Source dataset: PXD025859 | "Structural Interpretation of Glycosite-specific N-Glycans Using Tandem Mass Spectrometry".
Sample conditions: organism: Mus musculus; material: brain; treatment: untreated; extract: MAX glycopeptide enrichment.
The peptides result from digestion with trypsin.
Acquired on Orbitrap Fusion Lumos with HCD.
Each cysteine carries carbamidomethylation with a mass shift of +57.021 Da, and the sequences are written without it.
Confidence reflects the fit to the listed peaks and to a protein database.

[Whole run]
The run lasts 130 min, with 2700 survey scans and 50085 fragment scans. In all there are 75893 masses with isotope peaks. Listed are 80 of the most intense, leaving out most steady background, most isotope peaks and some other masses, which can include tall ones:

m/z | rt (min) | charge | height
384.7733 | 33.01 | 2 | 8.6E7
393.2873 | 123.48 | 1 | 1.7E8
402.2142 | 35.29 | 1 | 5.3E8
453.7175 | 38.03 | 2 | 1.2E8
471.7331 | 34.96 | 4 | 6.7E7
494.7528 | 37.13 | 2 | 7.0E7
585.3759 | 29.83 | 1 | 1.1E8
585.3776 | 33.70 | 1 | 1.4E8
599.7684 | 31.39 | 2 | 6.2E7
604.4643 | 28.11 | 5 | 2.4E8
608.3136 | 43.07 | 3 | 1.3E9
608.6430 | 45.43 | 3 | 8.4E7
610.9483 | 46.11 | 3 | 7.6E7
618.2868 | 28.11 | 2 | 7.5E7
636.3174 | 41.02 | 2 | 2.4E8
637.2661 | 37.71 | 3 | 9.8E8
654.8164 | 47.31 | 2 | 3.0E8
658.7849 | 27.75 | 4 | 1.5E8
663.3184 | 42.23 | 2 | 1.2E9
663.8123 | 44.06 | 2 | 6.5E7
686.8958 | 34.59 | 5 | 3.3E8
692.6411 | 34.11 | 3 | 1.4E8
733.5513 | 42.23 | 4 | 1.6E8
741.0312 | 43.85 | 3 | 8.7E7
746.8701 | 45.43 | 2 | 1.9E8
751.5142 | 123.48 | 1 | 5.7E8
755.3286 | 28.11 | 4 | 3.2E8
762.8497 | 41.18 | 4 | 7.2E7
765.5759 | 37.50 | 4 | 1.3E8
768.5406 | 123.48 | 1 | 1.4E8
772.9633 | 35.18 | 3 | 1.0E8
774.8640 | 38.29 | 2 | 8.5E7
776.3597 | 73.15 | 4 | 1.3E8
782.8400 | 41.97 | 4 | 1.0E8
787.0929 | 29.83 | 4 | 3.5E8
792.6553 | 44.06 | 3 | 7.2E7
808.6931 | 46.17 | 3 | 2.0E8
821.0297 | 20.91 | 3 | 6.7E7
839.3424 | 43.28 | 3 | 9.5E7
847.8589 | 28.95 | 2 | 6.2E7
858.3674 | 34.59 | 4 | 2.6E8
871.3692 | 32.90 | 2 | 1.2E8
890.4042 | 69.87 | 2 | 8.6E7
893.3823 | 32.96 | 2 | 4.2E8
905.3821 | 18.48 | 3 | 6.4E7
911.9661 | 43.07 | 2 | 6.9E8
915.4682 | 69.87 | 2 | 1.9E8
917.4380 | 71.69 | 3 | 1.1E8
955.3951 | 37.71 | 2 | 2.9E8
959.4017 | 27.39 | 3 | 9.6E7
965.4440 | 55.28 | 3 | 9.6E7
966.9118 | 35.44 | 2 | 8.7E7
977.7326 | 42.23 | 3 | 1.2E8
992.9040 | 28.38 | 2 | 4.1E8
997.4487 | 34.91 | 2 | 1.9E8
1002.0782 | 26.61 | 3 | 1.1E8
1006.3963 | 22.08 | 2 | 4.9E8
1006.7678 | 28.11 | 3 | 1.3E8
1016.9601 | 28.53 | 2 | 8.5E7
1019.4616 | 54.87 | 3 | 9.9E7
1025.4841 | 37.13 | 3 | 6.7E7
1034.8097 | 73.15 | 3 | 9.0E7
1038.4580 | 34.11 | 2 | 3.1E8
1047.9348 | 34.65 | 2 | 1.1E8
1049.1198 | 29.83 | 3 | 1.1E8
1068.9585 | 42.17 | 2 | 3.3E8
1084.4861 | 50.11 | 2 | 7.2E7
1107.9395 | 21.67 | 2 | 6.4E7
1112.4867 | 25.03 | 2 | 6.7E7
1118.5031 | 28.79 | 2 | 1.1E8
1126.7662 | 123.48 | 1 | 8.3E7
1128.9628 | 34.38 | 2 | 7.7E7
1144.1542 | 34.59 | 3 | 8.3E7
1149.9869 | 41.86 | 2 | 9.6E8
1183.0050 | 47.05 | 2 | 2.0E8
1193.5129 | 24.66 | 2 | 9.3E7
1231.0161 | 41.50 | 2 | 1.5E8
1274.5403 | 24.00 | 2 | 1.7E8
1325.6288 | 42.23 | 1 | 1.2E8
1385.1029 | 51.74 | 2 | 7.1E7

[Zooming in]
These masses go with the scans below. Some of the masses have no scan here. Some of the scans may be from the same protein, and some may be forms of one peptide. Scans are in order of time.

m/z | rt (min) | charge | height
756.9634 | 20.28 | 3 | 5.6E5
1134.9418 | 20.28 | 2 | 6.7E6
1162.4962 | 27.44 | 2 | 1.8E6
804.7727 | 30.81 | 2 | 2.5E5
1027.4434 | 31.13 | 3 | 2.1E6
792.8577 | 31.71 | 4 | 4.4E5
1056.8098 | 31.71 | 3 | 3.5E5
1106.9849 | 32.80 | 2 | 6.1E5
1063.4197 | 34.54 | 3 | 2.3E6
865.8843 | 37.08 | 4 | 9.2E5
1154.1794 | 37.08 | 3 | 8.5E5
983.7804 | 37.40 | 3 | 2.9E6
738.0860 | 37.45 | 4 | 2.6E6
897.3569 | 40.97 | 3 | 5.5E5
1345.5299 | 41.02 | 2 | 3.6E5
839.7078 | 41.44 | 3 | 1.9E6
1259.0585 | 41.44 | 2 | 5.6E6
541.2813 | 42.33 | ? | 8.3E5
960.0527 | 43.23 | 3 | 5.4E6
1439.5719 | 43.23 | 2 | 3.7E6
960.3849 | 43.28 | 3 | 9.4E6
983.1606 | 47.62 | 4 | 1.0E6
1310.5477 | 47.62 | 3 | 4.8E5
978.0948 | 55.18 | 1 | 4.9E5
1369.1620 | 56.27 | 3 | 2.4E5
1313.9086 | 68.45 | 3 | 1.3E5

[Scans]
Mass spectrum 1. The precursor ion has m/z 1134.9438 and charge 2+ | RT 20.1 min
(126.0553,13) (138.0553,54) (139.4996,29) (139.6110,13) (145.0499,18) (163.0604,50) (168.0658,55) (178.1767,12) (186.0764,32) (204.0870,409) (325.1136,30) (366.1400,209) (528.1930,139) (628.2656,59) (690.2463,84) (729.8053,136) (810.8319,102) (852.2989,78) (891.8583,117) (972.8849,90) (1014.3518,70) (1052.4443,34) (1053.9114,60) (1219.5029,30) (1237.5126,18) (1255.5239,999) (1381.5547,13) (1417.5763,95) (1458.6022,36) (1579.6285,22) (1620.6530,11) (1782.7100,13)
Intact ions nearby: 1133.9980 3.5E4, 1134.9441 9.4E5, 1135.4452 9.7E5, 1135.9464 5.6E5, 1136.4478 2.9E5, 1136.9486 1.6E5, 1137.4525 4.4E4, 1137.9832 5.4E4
Peak annotations: none
Top hit: no reliable match

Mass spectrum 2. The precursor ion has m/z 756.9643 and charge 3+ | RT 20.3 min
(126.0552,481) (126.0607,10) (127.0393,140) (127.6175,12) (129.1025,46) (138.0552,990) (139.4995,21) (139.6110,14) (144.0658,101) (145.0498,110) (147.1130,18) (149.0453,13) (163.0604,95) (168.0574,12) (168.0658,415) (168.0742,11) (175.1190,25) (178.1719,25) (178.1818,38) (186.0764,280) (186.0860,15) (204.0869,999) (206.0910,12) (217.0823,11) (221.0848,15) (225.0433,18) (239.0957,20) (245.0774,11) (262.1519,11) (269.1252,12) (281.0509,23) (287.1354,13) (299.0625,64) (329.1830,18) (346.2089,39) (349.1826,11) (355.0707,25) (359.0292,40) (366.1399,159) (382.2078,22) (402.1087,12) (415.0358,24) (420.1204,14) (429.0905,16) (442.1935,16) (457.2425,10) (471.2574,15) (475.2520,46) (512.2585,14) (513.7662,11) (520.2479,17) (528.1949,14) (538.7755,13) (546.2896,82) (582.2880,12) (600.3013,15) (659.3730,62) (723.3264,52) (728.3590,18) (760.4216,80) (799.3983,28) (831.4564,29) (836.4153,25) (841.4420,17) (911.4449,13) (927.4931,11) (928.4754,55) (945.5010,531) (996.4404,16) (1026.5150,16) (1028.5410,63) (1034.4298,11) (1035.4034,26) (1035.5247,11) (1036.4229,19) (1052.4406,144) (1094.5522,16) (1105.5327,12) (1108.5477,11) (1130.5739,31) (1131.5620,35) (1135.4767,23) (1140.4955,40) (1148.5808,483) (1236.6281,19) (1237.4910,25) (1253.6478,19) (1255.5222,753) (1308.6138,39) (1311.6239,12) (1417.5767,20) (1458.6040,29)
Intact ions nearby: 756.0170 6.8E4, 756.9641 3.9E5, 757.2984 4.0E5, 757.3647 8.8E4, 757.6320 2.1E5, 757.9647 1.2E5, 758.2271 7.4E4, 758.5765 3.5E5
Peak annotations: 175.1190 -> y1; 262.1519 -> y2; 349.1826 -> y3; 520.2479 -> y5; 420.1204 -> b4; 402.1087 -> b4-18; 138.0552 -> HexNAc fragment oxonium; 144.0658 -> HexNAc fragment oxonium; 168.0658 -> HexNAc-2H2O oxonium; 186.0764 -> HexNAc-H2O oxonium; 204.0869 -> HexNAc oxonium; 366.1399 -> HexHexNAc oxonium; 528.1949 -> Hex2HexNAc oxonium; 1052.4406 -> Y0; 1255.5222 -> Y1; 1458.6040 -> Y2
Top hit: DGSCIGN[+1216.4229]SSR (90%)

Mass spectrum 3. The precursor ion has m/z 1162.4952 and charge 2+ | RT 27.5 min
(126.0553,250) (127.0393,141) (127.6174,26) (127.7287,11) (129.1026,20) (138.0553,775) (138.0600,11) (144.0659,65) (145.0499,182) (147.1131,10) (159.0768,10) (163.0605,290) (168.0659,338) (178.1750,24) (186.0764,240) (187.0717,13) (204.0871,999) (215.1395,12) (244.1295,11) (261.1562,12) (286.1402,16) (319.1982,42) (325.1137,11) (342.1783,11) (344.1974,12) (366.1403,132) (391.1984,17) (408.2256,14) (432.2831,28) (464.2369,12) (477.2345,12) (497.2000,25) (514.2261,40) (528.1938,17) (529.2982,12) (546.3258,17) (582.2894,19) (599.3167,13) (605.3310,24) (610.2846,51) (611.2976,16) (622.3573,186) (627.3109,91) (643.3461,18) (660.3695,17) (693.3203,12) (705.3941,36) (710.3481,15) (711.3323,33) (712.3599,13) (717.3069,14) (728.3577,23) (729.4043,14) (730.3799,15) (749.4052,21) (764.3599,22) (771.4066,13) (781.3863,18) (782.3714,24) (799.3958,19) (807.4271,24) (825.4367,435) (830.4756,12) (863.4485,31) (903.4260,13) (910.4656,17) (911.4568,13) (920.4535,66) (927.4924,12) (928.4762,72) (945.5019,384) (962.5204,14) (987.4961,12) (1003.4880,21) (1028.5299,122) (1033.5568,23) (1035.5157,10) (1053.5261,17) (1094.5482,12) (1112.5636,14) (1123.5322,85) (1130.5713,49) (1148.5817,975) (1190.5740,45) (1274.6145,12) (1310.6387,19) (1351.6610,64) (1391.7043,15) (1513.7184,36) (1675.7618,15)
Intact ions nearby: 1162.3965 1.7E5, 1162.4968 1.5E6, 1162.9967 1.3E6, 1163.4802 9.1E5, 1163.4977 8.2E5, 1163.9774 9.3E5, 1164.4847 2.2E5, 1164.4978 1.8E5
Peak annotations: 147.1131 -> y1; 319.1982 -> y3; 432.2831 -> y4; 546.3258 -> y5; 660.3695 -> y6; 830.4756 -> y8; 187.0717 -> b2; 286.1402 -> b3; 514.2261 -> b5; 627.3109 -> b6; 728.3577 -> b7; 799.3958 -> b8; 129.1026 -> y1-18; 529.2982 -> y5-17; 643.3461 -> y6-17; 497.2000 -> b5-17; 610.2846 -> b6-17; 710.3481 -> b7-18; 711.3323 -> b7-17; 781.3863 -> b8-18; 782.3714 -> b8-17; 159.0768 -> a2; 599.3167 -> a6; 771.4066 -> a8; 138.0553 -> HexNAc fragment oxonium; 144.0659 -> HexNAc fragment oxonium; 168.0659 -> HexNAc-2H2O oxonium; 186.0764 -> HexNAc-H2O oxonium; 204.0871 -> HexNAc oxonium; 366.1403 -> HexHexNAc oxonium; 528.1938 -> Hex2HexNAc oxonium; 945.5019 -> Y0; 1148.5817 -> Y1; 1351.6610 -> Y2; 1513.7184 -> Y3; 1675.7618 -> Y4; 215.1395 -> int. IT; 342.1783 -> int. NNI
Top hit: DAVNN[+1378.4757]ITAK (90%)

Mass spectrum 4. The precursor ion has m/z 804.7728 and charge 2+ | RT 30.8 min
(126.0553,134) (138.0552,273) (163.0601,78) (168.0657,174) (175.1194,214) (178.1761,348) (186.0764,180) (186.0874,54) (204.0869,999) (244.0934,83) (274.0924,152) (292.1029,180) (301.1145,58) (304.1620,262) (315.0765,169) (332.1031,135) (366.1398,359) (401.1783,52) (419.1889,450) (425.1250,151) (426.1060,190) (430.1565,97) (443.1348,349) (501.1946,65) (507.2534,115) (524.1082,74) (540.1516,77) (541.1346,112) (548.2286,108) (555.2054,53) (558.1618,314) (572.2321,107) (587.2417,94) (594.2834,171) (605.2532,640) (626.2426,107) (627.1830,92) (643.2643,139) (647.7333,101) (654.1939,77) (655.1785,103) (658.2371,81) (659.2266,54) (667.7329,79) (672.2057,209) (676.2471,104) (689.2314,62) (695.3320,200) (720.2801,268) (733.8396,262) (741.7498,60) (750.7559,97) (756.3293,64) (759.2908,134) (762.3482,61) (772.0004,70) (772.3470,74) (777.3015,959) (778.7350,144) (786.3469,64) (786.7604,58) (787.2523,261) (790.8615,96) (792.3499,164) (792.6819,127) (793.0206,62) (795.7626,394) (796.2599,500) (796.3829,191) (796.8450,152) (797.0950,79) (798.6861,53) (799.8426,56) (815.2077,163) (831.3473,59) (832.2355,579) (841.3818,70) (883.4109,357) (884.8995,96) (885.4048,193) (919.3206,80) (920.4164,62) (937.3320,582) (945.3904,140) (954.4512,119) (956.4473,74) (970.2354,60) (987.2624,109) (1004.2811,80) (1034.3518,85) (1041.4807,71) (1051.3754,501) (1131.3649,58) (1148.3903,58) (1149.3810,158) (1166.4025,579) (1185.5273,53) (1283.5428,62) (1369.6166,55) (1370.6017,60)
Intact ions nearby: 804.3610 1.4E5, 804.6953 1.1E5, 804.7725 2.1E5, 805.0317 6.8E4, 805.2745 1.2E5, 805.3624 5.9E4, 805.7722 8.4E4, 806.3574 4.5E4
Peak annotations: 175.1194 -> y1; 304.1620 -> y2; 419.1889 -> y3; 548.2286 -> y4; 605.2532 -> y5; 720.2801 -> y6; 777.3015 -> y7; 937.3320 -> y8; 1051.3754 -> y9; 1166.4025 -> y10; 647.7333 -> y11^2+; 676.2471 -> y12^2+; 315.0765 -> b3; 443.1348 -> b4; 558.1618 -> b5; 672.2057 -> b6; 832.2355 -> b7; 1004.2811 -> b9; 401.1783 -> y3-18; 587.2417 -> y5-18; 759.2908 -> y7-18; 919.3206 -> y8-18; 1034.3518 -> y9-17; 1148.3903 -> y10-18; 1149.3810 -> y10-17; 667.7329 -> y12-17^2+; 425.1250 -> b4-18; 426.1060 -> b4-17; 540.1516 -> b5-18; 541.1346 -> b5-17; 654.1939 -> b6-18; 655.1785 -> b6-17; 815.2077 -> b7-17; 987.2624 -> b9-17; 795.7626 -> prec-18^2+; 796.2599 -> prec-17^2+; 186.0874 -> int. GQ; 244.0934 -> int. QD; 301.1145 -> int. GQD; 332.1031 -> int. NCG
Top hit: CN[-17.0265]GQDNCGDGEDER (40%); alternatively CNGQ[-17.0265]DNCGDGEDER (30%); alternatively other (30%)
The doubt is over which residue is modified.

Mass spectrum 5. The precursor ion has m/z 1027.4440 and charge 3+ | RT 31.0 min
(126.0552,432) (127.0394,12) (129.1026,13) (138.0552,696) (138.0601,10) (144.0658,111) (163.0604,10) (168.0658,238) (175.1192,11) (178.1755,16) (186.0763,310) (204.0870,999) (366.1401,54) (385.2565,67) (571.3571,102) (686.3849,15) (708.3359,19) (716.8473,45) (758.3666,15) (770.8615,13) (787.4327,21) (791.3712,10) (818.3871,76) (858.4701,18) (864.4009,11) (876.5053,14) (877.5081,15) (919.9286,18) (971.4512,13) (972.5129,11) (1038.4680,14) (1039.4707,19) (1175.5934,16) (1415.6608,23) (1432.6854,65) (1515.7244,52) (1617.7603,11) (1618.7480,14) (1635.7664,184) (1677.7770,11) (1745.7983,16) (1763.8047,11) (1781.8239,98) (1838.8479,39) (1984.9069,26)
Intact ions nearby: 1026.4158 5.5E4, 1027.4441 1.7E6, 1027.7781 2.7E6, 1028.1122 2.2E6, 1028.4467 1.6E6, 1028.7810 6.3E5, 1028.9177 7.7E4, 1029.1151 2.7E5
Peak annotations: 175.1192 -> y1; 385.2565 -> y3; 571.3571 -> y5; 686.3849 -> y6; 787.4327 -> y7; 858.4701 -> y8; 972.5129 -> y9; 138.0552 -> HexNAc fragment oxonium; 144.0658 -> HexNAc fragment oxonium; 168.0658 -> HexNAc-2H2O oxonium; 186.0763 -> HexNAc-H2O oxonium; 204.0870 -> HexNAc oxonium; 366.1401 -> HexHexNAc oxonium; 716.8473 -> Y0^2+; 818.3871 -> Y1^2+; 919.9286 -> Y2^2+; 1432.6854 -> Y0; 1635.7664 -> Y1; 1781.8239 -> Y1+Fuc; 1838.8479 -> Y2; 1984.9069 -> Y2+Fuc
Top hit: GCKDN[+1647.6132]ATDSVPLR (90%)

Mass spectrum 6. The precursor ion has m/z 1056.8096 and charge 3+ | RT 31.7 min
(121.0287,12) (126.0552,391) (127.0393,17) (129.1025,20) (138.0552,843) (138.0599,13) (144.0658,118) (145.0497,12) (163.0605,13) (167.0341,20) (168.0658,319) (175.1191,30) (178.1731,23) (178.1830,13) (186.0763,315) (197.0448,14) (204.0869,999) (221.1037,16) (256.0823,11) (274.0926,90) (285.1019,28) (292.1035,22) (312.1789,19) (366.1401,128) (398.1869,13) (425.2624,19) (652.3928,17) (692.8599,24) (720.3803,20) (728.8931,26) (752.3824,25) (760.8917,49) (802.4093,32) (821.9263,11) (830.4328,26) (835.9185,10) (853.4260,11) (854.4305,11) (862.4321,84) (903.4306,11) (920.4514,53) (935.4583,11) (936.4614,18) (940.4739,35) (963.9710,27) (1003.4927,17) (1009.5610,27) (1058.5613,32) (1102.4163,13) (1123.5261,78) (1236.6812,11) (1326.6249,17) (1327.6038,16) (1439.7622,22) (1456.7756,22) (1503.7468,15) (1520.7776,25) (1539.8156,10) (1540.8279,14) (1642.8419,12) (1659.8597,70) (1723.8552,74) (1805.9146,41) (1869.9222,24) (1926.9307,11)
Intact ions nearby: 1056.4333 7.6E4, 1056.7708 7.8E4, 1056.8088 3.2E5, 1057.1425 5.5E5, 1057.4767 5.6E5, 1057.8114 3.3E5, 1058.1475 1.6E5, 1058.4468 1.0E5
Peak annotations: 175.1191 -> y1; 312.1789 -> y2; 425.2624 -> y3; 652.3928 -> y5; 1009.5610 -> y9; 1236.6812 -> y11; 285.1019 -> b2; 398.1869 -> b3; 221.1037 -> b2-64; 138.0552 -> HexNAc fragment oxonium; 144.0658 -> HexNAc fragment oxonium; 168.0658 -> HexNAc-2H2O oxonium; 186.0763 -> HexNAc-H2O oxonium; 204.0869 -> HexNAc oxonium; 366.1401 -> HexHexNAc oxonium; 760.8917 -> Y0^2+; 862.4321 -> Y1^2+; 935.4583 -> Y1+Fuc^2+; 963.9710 -> Y2^2+; 1520.7776 -> Y0; 1723.8552 -> Y1; 1869.9222 -> Y1+Fuc; 1926.9307 -> Y2
Top hit: M[+15.9949]HINGSNVQVLHR with an N-glycan of about 1648 Da, composition not settled (90%)

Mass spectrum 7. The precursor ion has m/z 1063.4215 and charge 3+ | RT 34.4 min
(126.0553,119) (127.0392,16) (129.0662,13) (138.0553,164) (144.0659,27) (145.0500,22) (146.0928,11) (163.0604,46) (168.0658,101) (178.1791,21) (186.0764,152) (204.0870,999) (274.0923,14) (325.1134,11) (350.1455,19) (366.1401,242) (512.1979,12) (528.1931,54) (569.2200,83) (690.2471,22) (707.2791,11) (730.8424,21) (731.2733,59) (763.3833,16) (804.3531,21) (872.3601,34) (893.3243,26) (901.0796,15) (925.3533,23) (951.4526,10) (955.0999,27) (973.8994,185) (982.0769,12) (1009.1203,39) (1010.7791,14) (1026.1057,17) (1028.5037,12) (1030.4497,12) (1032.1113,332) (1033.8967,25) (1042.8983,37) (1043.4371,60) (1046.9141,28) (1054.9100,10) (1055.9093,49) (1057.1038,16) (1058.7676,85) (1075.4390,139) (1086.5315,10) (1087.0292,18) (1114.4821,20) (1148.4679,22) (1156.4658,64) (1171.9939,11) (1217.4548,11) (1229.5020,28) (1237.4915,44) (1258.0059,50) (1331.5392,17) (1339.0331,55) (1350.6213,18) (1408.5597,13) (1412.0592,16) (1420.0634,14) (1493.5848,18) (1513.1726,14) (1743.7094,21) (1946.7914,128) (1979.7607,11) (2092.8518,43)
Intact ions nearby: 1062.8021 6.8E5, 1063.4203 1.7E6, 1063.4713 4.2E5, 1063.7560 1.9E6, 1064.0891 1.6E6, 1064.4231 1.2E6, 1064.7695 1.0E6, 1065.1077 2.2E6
Peak annotations: none
Top hit: not identified

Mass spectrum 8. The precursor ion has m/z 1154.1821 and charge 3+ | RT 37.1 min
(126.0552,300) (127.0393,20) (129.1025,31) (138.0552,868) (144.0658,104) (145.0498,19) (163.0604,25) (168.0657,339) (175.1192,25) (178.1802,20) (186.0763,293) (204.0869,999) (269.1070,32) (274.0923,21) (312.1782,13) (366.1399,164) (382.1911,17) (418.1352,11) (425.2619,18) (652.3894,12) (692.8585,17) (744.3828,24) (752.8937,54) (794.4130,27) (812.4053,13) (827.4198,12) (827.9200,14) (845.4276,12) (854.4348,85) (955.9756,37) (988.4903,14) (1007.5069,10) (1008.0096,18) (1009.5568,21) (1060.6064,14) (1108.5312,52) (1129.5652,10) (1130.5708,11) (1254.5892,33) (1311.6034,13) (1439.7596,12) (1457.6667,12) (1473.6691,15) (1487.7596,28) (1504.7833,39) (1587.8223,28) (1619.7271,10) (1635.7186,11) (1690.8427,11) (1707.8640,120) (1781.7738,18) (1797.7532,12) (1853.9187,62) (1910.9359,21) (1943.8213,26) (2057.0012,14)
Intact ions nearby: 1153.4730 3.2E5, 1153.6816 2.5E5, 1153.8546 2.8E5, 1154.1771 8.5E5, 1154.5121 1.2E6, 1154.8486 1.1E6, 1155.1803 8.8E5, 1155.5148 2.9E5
Peak annotations: 175.1192 -> y1; 312.1782 -> y2; 425.2619 -> y3; 652.3894 -> y5; 1009.5568 -> y9; 269.1070 -> b2; 382.1911 -> b3; 138.0552 -> HexNAc fragment oxonium; 144.0658 -> HexNAc fragment oxonium; 168.0657 -> HexNAc-2H2O oxonium; 186.0763 -> HexNAc-H2O oxonium; 204.0869 -> HexNAc oxonium; 366.1399 -> HexHexNAc oxonium; 752.8937 -> Y0^2+; 854.4348 -> Y1^2+; 955.9756 -> Y2^2+; 1504.7833 -> Y0; 1707.8640 -> Y1; 1853.9187 -> Y1+Fuc; 1910.9359 -> Y2; 2057.0012 -> Y2+Fuc
Top hit: MHINGSNVQVLHR plus an N-glycan near 1956 Da; its composition is open (90%)

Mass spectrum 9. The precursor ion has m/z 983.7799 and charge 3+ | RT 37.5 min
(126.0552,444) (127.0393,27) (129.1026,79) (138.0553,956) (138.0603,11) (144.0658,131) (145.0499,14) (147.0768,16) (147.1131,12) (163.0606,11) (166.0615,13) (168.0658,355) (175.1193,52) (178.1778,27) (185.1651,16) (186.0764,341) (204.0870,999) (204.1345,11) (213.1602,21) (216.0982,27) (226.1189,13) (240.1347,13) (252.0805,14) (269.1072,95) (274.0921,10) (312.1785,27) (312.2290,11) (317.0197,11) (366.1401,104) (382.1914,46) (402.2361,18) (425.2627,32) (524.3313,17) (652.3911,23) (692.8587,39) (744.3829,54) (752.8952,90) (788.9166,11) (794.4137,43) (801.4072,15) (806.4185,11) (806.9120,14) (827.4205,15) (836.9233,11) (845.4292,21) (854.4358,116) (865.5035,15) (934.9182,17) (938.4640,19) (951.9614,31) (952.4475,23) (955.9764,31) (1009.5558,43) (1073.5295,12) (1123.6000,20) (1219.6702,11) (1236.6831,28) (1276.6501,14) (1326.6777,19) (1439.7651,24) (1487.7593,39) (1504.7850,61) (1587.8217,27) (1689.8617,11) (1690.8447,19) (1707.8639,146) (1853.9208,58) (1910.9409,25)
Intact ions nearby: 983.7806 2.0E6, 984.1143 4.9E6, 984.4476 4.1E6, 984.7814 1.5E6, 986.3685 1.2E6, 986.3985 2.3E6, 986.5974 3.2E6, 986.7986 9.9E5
Peak annotations: 175.1193 -> y1; 312.1785 -> y2; 425.2627 -> y3; 524.3313 -> y4; 652.3911 -> y5; 865.5035 -> y7; 1009.5558 -> y9; 1123.6000 -> y10; 1236.6831 -> y11; 269.1072 -> b2; 382.1914 -> b3; 138.0553 -> HexNAc fragment oxonium; 144.0658 -> HexNAc fragment oxonium; 168.0658 -> HexNAc-2H2O oxonium; 186.0764 -> HexNAc-H2O oxonium; 204.0870 -> HexNAc oxonium; 366.1401 -> HexHexNAc oxonium; 752.8952 -> Y0^2+; 854.4358 -> Y1^2+; 955.9764 -> Y2^2+; 1504.7850 -> Y0; 1707.8639 -> Y1; 1853.9208 -> Y1+Fuc; 1910.9409 -> Y2; 185.1651 -> int. VL-28; 213.1602 -> int. VL
Top hit: MHIN[+1444.5339]GSNVQVLHR (90%)

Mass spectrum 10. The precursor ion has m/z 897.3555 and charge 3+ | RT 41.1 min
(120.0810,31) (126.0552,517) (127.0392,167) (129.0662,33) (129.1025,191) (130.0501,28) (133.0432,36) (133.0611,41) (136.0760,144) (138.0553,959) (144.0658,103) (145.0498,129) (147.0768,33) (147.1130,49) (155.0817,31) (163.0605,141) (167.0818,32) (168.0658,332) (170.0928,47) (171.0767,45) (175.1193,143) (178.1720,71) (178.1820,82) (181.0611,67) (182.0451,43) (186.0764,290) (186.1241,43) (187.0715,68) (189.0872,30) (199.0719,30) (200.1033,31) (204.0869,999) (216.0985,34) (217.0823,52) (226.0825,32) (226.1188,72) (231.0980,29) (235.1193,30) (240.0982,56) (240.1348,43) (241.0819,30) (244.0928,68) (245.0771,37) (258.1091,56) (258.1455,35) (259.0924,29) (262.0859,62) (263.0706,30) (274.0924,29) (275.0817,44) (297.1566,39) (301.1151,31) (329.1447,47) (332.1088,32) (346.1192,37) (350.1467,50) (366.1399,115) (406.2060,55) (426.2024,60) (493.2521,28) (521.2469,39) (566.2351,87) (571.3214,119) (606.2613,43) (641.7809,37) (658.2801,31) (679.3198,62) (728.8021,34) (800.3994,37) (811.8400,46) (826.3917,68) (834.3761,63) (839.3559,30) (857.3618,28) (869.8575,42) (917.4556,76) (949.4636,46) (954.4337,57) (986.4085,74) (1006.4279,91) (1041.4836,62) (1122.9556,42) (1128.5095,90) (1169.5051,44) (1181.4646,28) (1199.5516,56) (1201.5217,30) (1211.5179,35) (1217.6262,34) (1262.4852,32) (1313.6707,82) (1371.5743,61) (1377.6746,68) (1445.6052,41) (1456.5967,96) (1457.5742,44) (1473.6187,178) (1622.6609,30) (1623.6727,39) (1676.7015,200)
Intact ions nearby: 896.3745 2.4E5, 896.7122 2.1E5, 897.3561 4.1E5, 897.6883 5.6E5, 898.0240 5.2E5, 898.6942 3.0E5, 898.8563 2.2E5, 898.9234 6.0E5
Peak annotations: 175.1193 -> y1; 406.2060 -> y4; 566.2351 -> y5; 679.3198 -> y6; 826.3917 -> y7; 1041.4836 -> y9; 521.2469 -> y9^2+; 1128.5095 -> y10; 1199.5516 -> y11; 275.0817 -> b2; 346.1192 -> b3; 133.0432 -> a1; 138.0553 -> HexNAc fragment oxonium; 144.0658 -> HexNAc fragment oxonium; 168.0658 -> HexNAc-2H2O oxonium; 186.0764 -> HexNAc-H2O oxonium; 204.0869 -> HexNAc oxonium; 366.1399 -> HexHexNAc oxonium; 1473.6187 -> Y0; 1676.7015 -> Y1; 216.0985 -> int. SQ; 120.0810 -> Imm-F
Top hit: CN[+1216.4229]ASSQFLCSSGR (90%)

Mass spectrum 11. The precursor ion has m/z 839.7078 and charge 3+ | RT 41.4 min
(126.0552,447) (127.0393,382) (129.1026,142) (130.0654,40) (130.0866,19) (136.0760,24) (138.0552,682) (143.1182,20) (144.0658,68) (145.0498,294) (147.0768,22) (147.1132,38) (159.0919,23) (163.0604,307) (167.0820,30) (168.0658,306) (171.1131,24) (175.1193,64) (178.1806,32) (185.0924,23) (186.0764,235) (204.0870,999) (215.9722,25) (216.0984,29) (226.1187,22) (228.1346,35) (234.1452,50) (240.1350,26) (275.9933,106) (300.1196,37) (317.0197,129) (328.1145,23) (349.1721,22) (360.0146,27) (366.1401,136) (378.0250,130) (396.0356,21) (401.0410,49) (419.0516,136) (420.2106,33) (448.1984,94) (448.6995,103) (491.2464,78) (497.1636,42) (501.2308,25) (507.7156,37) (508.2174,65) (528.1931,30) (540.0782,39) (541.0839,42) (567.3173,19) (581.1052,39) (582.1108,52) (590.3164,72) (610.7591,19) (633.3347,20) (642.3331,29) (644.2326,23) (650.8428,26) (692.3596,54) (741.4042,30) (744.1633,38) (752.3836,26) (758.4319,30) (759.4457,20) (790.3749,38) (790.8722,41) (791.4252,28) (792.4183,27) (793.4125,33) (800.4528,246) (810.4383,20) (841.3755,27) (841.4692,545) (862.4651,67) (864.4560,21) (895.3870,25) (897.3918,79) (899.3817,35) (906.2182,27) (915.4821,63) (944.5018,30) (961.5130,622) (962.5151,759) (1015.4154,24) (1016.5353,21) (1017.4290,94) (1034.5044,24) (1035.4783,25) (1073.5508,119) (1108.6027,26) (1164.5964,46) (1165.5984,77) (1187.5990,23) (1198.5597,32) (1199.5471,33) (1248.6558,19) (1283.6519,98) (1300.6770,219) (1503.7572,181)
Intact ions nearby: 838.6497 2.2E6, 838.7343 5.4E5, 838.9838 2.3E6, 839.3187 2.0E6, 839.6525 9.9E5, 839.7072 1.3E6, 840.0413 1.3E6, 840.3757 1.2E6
Peak annotations: 147.1132 -> y1; 234.1452 -> y2; 349.1721 -> y3; 420.2106 -> y4; 491.2464 -> y5; 590.3164 -> y6; 800.4528 -> y8; 915.4821 -> y9; 1016.5353 -> y10; 1073.5508 -> y11; 1187.5990 -> y12; 228.1346 -> b2; 501.2308 -> b5; 810.4383 -> b8; 129.1026 -> y1-18; 130.0866 -> y1-17; 793.4125 -> b8-17; 864.4560 -> b9-17; 138.0552 -> HexNAc fragment oxonium; 144.0658 -> HexNAc fragment oxonium; 168.0658 -> HexNAc-2H2O oxonium; 186.0764 -> HexNAc-H2O oxonium; 204.0870 -> HexNAc oxonium; 366.1401 -> HexHexNAc oxonium; 528.1931 -> Hex2HexNAc oxonium; 650.8428 -> Y0^2+; 752.3836 -> Y1^2+; 1300.6770 -> Y0; 1503.7572 -> Y1; 567.3173 -> int. PIVAAD
Top hit: LN[+1216.4229]GTDPIVAADSK (90%)

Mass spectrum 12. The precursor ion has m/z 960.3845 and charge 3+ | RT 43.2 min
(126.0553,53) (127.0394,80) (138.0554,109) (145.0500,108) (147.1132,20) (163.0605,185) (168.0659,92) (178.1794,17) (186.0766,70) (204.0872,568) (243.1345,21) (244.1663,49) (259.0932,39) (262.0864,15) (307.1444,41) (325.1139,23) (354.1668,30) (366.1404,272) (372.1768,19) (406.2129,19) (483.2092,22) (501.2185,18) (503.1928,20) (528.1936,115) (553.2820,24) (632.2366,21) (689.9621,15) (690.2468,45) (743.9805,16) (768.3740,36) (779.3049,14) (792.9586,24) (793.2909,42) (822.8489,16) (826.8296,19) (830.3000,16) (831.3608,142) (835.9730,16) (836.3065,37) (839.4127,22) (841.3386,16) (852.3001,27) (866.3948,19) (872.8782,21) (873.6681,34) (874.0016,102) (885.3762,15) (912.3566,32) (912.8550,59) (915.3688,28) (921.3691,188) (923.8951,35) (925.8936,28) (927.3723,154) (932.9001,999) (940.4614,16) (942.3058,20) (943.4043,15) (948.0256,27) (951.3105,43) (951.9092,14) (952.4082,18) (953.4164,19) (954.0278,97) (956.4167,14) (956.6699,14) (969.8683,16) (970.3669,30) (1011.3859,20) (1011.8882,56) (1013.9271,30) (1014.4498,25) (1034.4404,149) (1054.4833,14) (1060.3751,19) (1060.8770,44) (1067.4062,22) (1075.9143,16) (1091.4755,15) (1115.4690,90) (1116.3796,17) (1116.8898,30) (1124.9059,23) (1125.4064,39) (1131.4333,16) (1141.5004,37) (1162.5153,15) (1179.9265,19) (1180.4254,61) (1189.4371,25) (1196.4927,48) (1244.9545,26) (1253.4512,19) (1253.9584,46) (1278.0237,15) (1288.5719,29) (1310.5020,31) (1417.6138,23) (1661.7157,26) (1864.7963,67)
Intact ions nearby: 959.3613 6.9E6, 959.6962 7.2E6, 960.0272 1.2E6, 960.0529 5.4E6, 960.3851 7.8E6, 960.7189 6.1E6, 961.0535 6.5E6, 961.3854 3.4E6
Peak annotations: 147.1132 -> y1; 307.1444 -> y2; 406.2129 -> y3; 553.2820 -> y4; 768.3740 -> y6; 839.4127 -> y7; 940.4614 -> y8; 262.0864 -> b2; 138.0554 -> HexNAc fragment oxonium; 168.0659 -> HexNAc-2H2O oxonium; 186.0766 -> HexNAc-H2O oxonium; 204.0872 -> HexNAc oxonium; 366.1404 -> HexHexNAc oxonium; 528.1936 -> Hex2HexNAc oxonium; 689.9621 -> Y2^3+; 743.9805 -> Y3^3+; 831.3608 -> Y0^2+; 932.9001 -> Y1^2+; 1034.4404 -> Y2^2+; 1115.4690 -> Y3^2+; 1196.4927 -> Y4^2+; 1661.7157 -> Y0; 1864.7963 -> Y1
Top hit: TCVSN[+1216.4229]CTASQFVCK at M+1 (90%)

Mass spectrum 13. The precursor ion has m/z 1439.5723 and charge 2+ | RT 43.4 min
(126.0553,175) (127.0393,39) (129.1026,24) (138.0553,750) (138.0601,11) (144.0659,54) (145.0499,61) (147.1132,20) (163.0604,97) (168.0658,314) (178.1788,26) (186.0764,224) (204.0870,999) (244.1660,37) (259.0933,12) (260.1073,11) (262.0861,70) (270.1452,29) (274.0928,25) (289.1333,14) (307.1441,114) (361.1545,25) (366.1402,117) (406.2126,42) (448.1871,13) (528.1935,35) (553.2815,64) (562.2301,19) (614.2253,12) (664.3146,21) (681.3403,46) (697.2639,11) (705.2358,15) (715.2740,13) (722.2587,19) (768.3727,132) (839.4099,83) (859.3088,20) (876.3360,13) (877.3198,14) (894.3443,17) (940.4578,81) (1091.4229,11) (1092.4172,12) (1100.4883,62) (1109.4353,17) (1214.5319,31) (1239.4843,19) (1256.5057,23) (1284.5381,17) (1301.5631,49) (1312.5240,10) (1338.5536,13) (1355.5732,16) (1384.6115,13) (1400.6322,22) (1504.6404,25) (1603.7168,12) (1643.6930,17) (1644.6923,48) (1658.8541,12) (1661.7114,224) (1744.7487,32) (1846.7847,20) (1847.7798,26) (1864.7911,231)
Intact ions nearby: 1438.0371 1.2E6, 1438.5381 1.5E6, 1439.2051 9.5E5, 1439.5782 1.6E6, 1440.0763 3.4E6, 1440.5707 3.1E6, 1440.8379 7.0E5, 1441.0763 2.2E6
Peak annotations: 147.1132 -> y1; 307.1441 -> y2; 406.2126 -> y3; 553.2815 -> y4; 681.3403 -> y5; 768.3727 -> y6; 839.4099 -> y7; 940.4578 -> y8; 1100.4883 -> y9; 1214.5319 -> y10; 1301.5631 -> y11; 1400.6322 -> y12; 262.0861 -> b2; 361.1545 -> b3; 448.1871 -> b4; 562.2301 -> b5; 722.2587 -> b6; 894.3443 -> b8; 1109.4353 -> b10; 1256.5057 -> b11; 1355.5732 -> b12; 129.1026 -> y1-18; 289.1333 -> y2-18; 664.3146 -> y5-17; 1284.5381 -> y11-17; 705.2358 -> b6-17; 876.3360 -> b8-18; 877.3198 -> b8-17; 1091.4229 -> b10-18; 1092.4172 -> b10-17; 1239.4843 -> b11-17; 1338.5536 -> b12-17; 138.0553 -> HexNAc fragment oxonium; 144.0659 -> HexNAc fragment oxonium; 168.0658 -> HexNAc-2H2O oxonium; 186.0764 -> HexNAc-H2O oxonium; 204.0870 -> HexNAc oxonium; 366.1402 -> HexHexNAc oxonium; 528.1935 -> Hex2HexNAc oxonium; 1661.7114 -> Y0; 1864.7911 -> Y1; 260.1073 -> int. CV
Top hit: TCVSN[+1216.4229]CTASQFVCK (90%)

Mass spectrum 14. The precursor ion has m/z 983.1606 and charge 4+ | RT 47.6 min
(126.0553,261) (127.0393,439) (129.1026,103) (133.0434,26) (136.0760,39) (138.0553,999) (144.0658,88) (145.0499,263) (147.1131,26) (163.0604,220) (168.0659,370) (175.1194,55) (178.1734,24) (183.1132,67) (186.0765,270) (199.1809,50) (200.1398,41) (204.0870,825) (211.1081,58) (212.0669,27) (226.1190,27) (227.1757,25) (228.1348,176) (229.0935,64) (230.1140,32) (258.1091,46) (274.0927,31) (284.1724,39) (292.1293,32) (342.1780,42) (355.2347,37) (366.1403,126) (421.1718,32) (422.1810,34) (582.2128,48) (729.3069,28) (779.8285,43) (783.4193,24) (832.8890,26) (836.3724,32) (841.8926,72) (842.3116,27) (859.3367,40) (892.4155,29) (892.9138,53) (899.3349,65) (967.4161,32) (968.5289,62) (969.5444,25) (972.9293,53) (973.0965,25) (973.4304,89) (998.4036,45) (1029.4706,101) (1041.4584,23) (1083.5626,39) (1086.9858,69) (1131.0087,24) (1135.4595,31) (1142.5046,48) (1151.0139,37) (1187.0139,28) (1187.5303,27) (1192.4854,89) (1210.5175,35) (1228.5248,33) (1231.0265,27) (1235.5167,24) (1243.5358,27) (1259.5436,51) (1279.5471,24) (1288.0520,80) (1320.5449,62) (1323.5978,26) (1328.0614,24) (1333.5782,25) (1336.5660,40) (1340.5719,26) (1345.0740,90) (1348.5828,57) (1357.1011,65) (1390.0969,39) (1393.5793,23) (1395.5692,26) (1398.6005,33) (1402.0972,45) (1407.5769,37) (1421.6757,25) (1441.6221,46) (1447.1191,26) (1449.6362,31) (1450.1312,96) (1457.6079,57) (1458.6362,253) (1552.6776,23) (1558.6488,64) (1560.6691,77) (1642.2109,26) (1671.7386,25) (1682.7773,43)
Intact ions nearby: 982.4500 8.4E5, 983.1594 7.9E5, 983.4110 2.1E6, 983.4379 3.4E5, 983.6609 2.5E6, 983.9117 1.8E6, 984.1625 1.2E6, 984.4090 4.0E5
Peak annotations: 175.1194 -> y1; 422.1810 -> y3; 582.2128 -> y4; 1243.5358 -> y21^2+; 228.1348 -> b2; 342.1780 -> b3; 859.3367 -> b8; 211.1081 -> b2-17; 842.3116 -> b8-17; 200.1398 -> a2; 138.0553 -> HexNAc fragment oxonium; 144.0658 -> HexNAc fragment oxonium; 168.0659 -> HexNAc-2H2O oxonium; 186.0765 -> HexNAc-H2O oxonium; 204.0870 -> HexNAc oxonium; 366.1403 -> HexHexNAc oxonium; 1357.1011 -> Y0^2+; 1458.6362 -> Y1^2+; 199.1809 -> int. LL-28; 227.1757 -> int. LL; 229.0935 -> int. NN; 133.0434 -> Imm-C(cam)
Top hit: INNGGCQDLCLLTHQGHVN[+1216.4229]CSCR (90%)

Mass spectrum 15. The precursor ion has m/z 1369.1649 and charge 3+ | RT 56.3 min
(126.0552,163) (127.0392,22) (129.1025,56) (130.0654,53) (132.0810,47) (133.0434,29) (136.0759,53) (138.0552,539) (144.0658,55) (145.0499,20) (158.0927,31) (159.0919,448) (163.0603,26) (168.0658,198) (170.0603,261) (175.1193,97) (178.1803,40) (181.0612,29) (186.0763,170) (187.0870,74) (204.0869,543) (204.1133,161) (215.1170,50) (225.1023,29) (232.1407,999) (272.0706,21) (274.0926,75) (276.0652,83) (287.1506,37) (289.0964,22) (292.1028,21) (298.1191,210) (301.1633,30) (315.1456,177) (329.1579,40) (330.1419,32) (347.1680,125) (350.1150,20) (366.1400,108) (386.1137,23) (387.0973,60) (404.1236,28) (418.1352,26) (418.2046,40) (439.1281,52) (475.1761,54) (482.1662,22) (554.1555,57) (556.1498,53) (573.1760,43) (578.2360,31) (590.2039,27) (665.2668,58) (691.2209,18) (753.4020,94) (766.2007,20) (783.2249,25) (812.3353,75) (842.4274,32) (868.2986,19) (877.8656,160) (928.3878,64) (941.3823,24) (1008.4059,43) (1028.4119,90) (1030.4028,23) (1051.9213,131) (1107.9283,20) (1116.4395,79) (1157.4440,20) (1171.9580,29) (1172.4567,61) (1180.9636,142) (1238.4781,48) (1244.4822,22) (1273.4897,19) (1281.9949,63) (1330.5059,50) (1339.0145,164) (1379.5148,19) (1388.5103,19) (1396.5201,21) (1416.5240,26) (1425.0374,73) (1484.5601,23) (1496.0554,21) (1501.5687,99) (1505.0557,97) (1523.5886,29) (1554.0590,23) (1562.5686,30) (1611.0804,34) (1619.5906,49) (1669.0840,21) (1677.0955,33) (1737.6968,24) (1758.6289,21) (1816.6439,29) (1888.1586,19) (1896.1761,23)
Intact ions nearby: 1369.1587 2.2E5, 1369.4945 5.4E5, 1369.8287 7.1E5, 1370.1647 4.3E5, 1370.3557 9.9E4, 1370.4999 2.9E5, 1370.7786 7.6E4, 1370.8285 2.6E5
Peak annotations: 175.1193 -> y1; 232.1407 -> y2; 347.1680 -> y3; 418.2046 -> y4; 578.2360 -> y5; 665.2668 -> y6; 812.3353 -> y7; 941.3823 -> y8; 1028.4119 -> y9; 1157.4440 -> y10; 1244.4822 -> y11; 1501.5687 -> y13; 877.8656 -> y15^2+; 928.3878 -> y16^2+; 1008.4059 -> y17^2+; 1051.9213 -> y18^2+; 1116.4395 -> y19^2+; 1180.9636 -> y20^2+; 1238.4781 -> y21^2+; 1281.9949 -> y22^2+; 1339.0145 -> y23^2+; 1396.5201 -> y24^2+; 1425.0374 -> y25^2+; 1505.0557 -> y26^2+; 1562.5686 -> y27^2+; 1619.5906 -> y28^2+; 1677.0955 -> y29^2+; 1758.6289 -> y30^2+; 1896.1761 -> y32^2+; 315.1456 -> b2; 475.1761 -> b3; 590.2039 -> b4; 868.2986 -> b6; 158.0927 -> y1-17; 215.1170 -> y2-17; 329.1579 -> y3-18; 330.1419 -> y3-17; 1737.6968 -> y15-17; 1107.9283 -> y19-17^2+; 1171.9580 -> y20-18^2+; 1172.4567 -> y20-17^2+; 1273.4897 -> y22-17^2+; 1330.5059 -> y23-17^2+; 1416.5240 -> y25-17^2+; 1496.0554 -> y26-18^2+; 1554.0590 -> y27-17^2+; 1611.0804 -> y28-17^2+; 298.1191 -> b2-17; 573.1760 -> b4-17; 287.1506 -> a2; 276.0652 -> int. CD; 289.0964 -> int. QC; 404.1236 -> int. QCD; 439.1281 -> int. CDY; 554.1555 -> int. CDYD; 133.0434 -> Imm-C(cam); 136.0759 -> Imm-Y; 159.0919 -> Imm-W
Top hit: WQCDYDNDCGDNSDEESCTPRPCSESEFSCAN[+0.9840]GR (99%)

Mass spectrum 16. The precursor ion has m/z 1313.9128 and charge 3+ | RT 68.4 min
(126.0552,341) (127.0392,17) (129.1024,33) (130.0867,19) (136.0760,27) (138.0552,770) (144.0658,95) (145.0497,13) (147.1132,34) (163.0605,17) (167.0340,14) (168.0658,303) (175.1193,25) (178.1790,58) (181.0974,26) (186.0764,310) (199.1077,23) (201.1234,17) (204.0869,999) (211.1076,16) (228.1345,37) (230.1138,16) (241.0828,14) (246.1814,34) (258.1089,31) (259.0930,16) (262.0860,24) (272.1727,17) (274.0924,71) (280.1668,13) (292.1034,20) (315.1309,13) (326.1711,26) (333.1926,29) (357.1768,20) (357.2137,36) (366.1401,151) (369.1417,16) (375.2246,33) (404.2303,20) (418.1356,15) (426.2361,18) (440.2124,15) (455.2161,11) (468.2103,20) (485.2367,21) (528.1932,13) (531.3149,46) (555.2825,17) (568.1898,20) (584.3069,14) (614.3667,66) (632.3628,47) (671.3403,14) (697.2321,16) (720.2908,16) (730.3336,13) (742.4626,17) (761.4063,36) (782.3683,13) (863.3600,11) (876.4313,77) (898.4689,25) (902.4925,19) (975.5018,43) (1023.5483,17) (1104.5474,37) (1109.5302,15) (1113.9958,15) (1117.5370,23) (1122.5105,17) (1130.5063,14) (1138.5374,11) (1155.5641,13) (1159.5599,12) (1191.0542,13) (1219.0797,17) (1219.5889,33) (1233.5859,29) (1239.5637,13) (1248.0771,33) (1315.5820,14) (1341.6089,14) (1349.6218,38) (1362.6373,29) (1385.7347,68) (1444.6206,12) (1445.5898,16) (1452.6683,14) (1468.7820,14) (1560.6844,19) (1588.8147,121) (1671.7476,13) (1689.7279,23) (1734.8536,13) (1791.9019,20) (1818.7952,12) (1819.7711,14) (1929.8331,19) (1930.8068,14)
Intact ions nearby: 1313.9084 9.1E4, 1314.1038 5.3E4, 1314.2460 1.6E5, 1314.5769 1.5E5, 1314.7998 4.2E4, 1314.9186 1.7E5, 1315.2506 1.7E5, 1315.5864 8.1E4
Peak annotations: 147.1132 -> y1; 333.1926 -> y2; 404.2303 -> y3; 614.3667 -> y5; 742.4626 -> y6; 902.4925 -> y7; 1117.5370 -> y18^2+; 262.0860 -> b2; 863.3600 -> b7; 129.1024 -> y1-18; 130.0867 -> y1-17; 138.0552 -> HexNAc fragment oxonium; 144.0658 -> HexNAc fragment oxonium; 168.0658 -> HexNAc-2H2O oxonium; 186.0764 -> HexNAc-H2O oxonium; 204.0869 -> HexNAc oxonium; 366.1401 -> HexHexNAc oxonium; 528.1932 -> Hex2HexNAc oxonium; 1248.0771 -> Y0^2+; 1349.6218 -> Y1^2+; 326.1711 -> int. PLD; 455.2161 -> int. PLDE
Top hit: TCPLDEFQCNNTLCKPLAWK carrying about 1445 Da of N-glycan of unsettled composition (90%)

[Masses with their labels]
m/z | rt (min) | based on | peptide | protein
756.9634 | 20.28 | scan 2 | DGSCIGN[+1216.4229]SSR | Lrp1
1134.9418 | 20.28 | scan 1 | unlabelled | -
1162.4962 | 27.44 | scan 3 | DAVNN[+1378.4757]ITAK | Cacna2d1
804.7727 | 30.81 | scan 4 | CN[-17.0265]GQDNCGDGEDER (only a guess) | Lrp1, if the peptide is right
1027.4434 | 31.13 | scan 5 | GCKDN[+1647.6132]ATDSVPLR | Lrp1
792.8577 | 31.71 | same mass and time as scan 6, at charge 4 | M[+15.9949]HINGSNVQVLHR with an N-glycan of about 1648 Da, composition not settled | Lrp1
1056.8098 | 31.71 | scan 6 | M[+15.9949]HINGSNVQVLHR, glycosylated (about 1648 Da of glycan, composition uncertain) | Lrp1
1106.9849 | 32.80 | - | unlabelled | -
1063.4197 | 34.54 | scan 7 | unlabelled | -
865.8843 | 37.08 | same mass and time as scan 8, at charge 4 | MHINGSNVQVLHR carrying about 1956 Da of N-glycan of unsettled composition | Lrp1
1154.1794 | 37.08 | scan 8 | MHINGSNVQVLHR with an N-glycan of about 1956 Da, composition not settled | Lrp1
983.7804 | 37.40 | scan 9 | MHIN[+1444.5339]GSNVQVLHR | Lrp1
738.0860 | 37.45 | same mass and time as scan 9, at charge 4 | MHIN[+1444.5339]GSNVQVLHR | Lrp1
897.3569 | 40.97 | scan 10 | CN[+1216.4229]ASSQFLCSSGR | Lrp1
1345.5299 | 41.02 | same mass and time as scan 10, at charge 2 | CN[+1216.4229]ASSQFLCSSGR | Lrp1
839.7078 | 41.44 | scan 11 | LN[+1216.4229]GTDPIVAADSK | Lrp1
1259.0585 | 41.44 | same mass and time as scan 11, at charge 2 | LN[+1216.4229]GTDPIVAADSK | Lrp1
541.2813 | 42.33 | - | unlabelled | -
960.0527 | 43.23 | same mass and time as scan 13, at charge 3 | TCVSN[+1216.4229]CTASQFVCK | Lrp1
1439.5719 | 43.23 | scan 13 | TCVSN[+1216.4229]CTASQFVCK | Lrp1
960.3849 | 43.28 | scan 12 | TCVSN[+1216.4229]CTASQFVCK at M+1 | Lrp1
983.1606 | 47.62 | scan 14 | INNGGCQDLCLLTHQGHVN[+1216.4229]CSCR | Lrp1
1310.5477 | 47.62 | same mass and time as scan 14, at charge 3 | INNGGCQDLCLLTHQGHVN[+1216.4229]CSCR | Lrp1
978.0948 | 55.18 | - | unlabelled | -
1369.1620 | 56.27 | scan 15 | WQCDYDNDCGDNSDEESCTPRPCSESEFSCAN[+0.9840]GR | Lrp1
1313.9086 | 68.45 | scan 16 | TCPLDEFQCNNTLCKPLAWK with an N-glycan of about 1445 Da, composition not settled | Lrp1

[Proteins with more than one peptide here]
- Scans 2, 5, 6, 8, 9, 10, 11, 12, 13, 14, 15 and 16: 9 peptides of Prolow-density lipoprotein receptor-related protein 1 (Lrp1, Q91ZX7). These scans cover residues 2124-2136, 2485-2507, 2615-2624, 2905-2917, 3087-3099, 3330-3343, 3554-3587, 3654-3673 and 4075-4087 of its 4545 residues. Scan 4 may belong here too.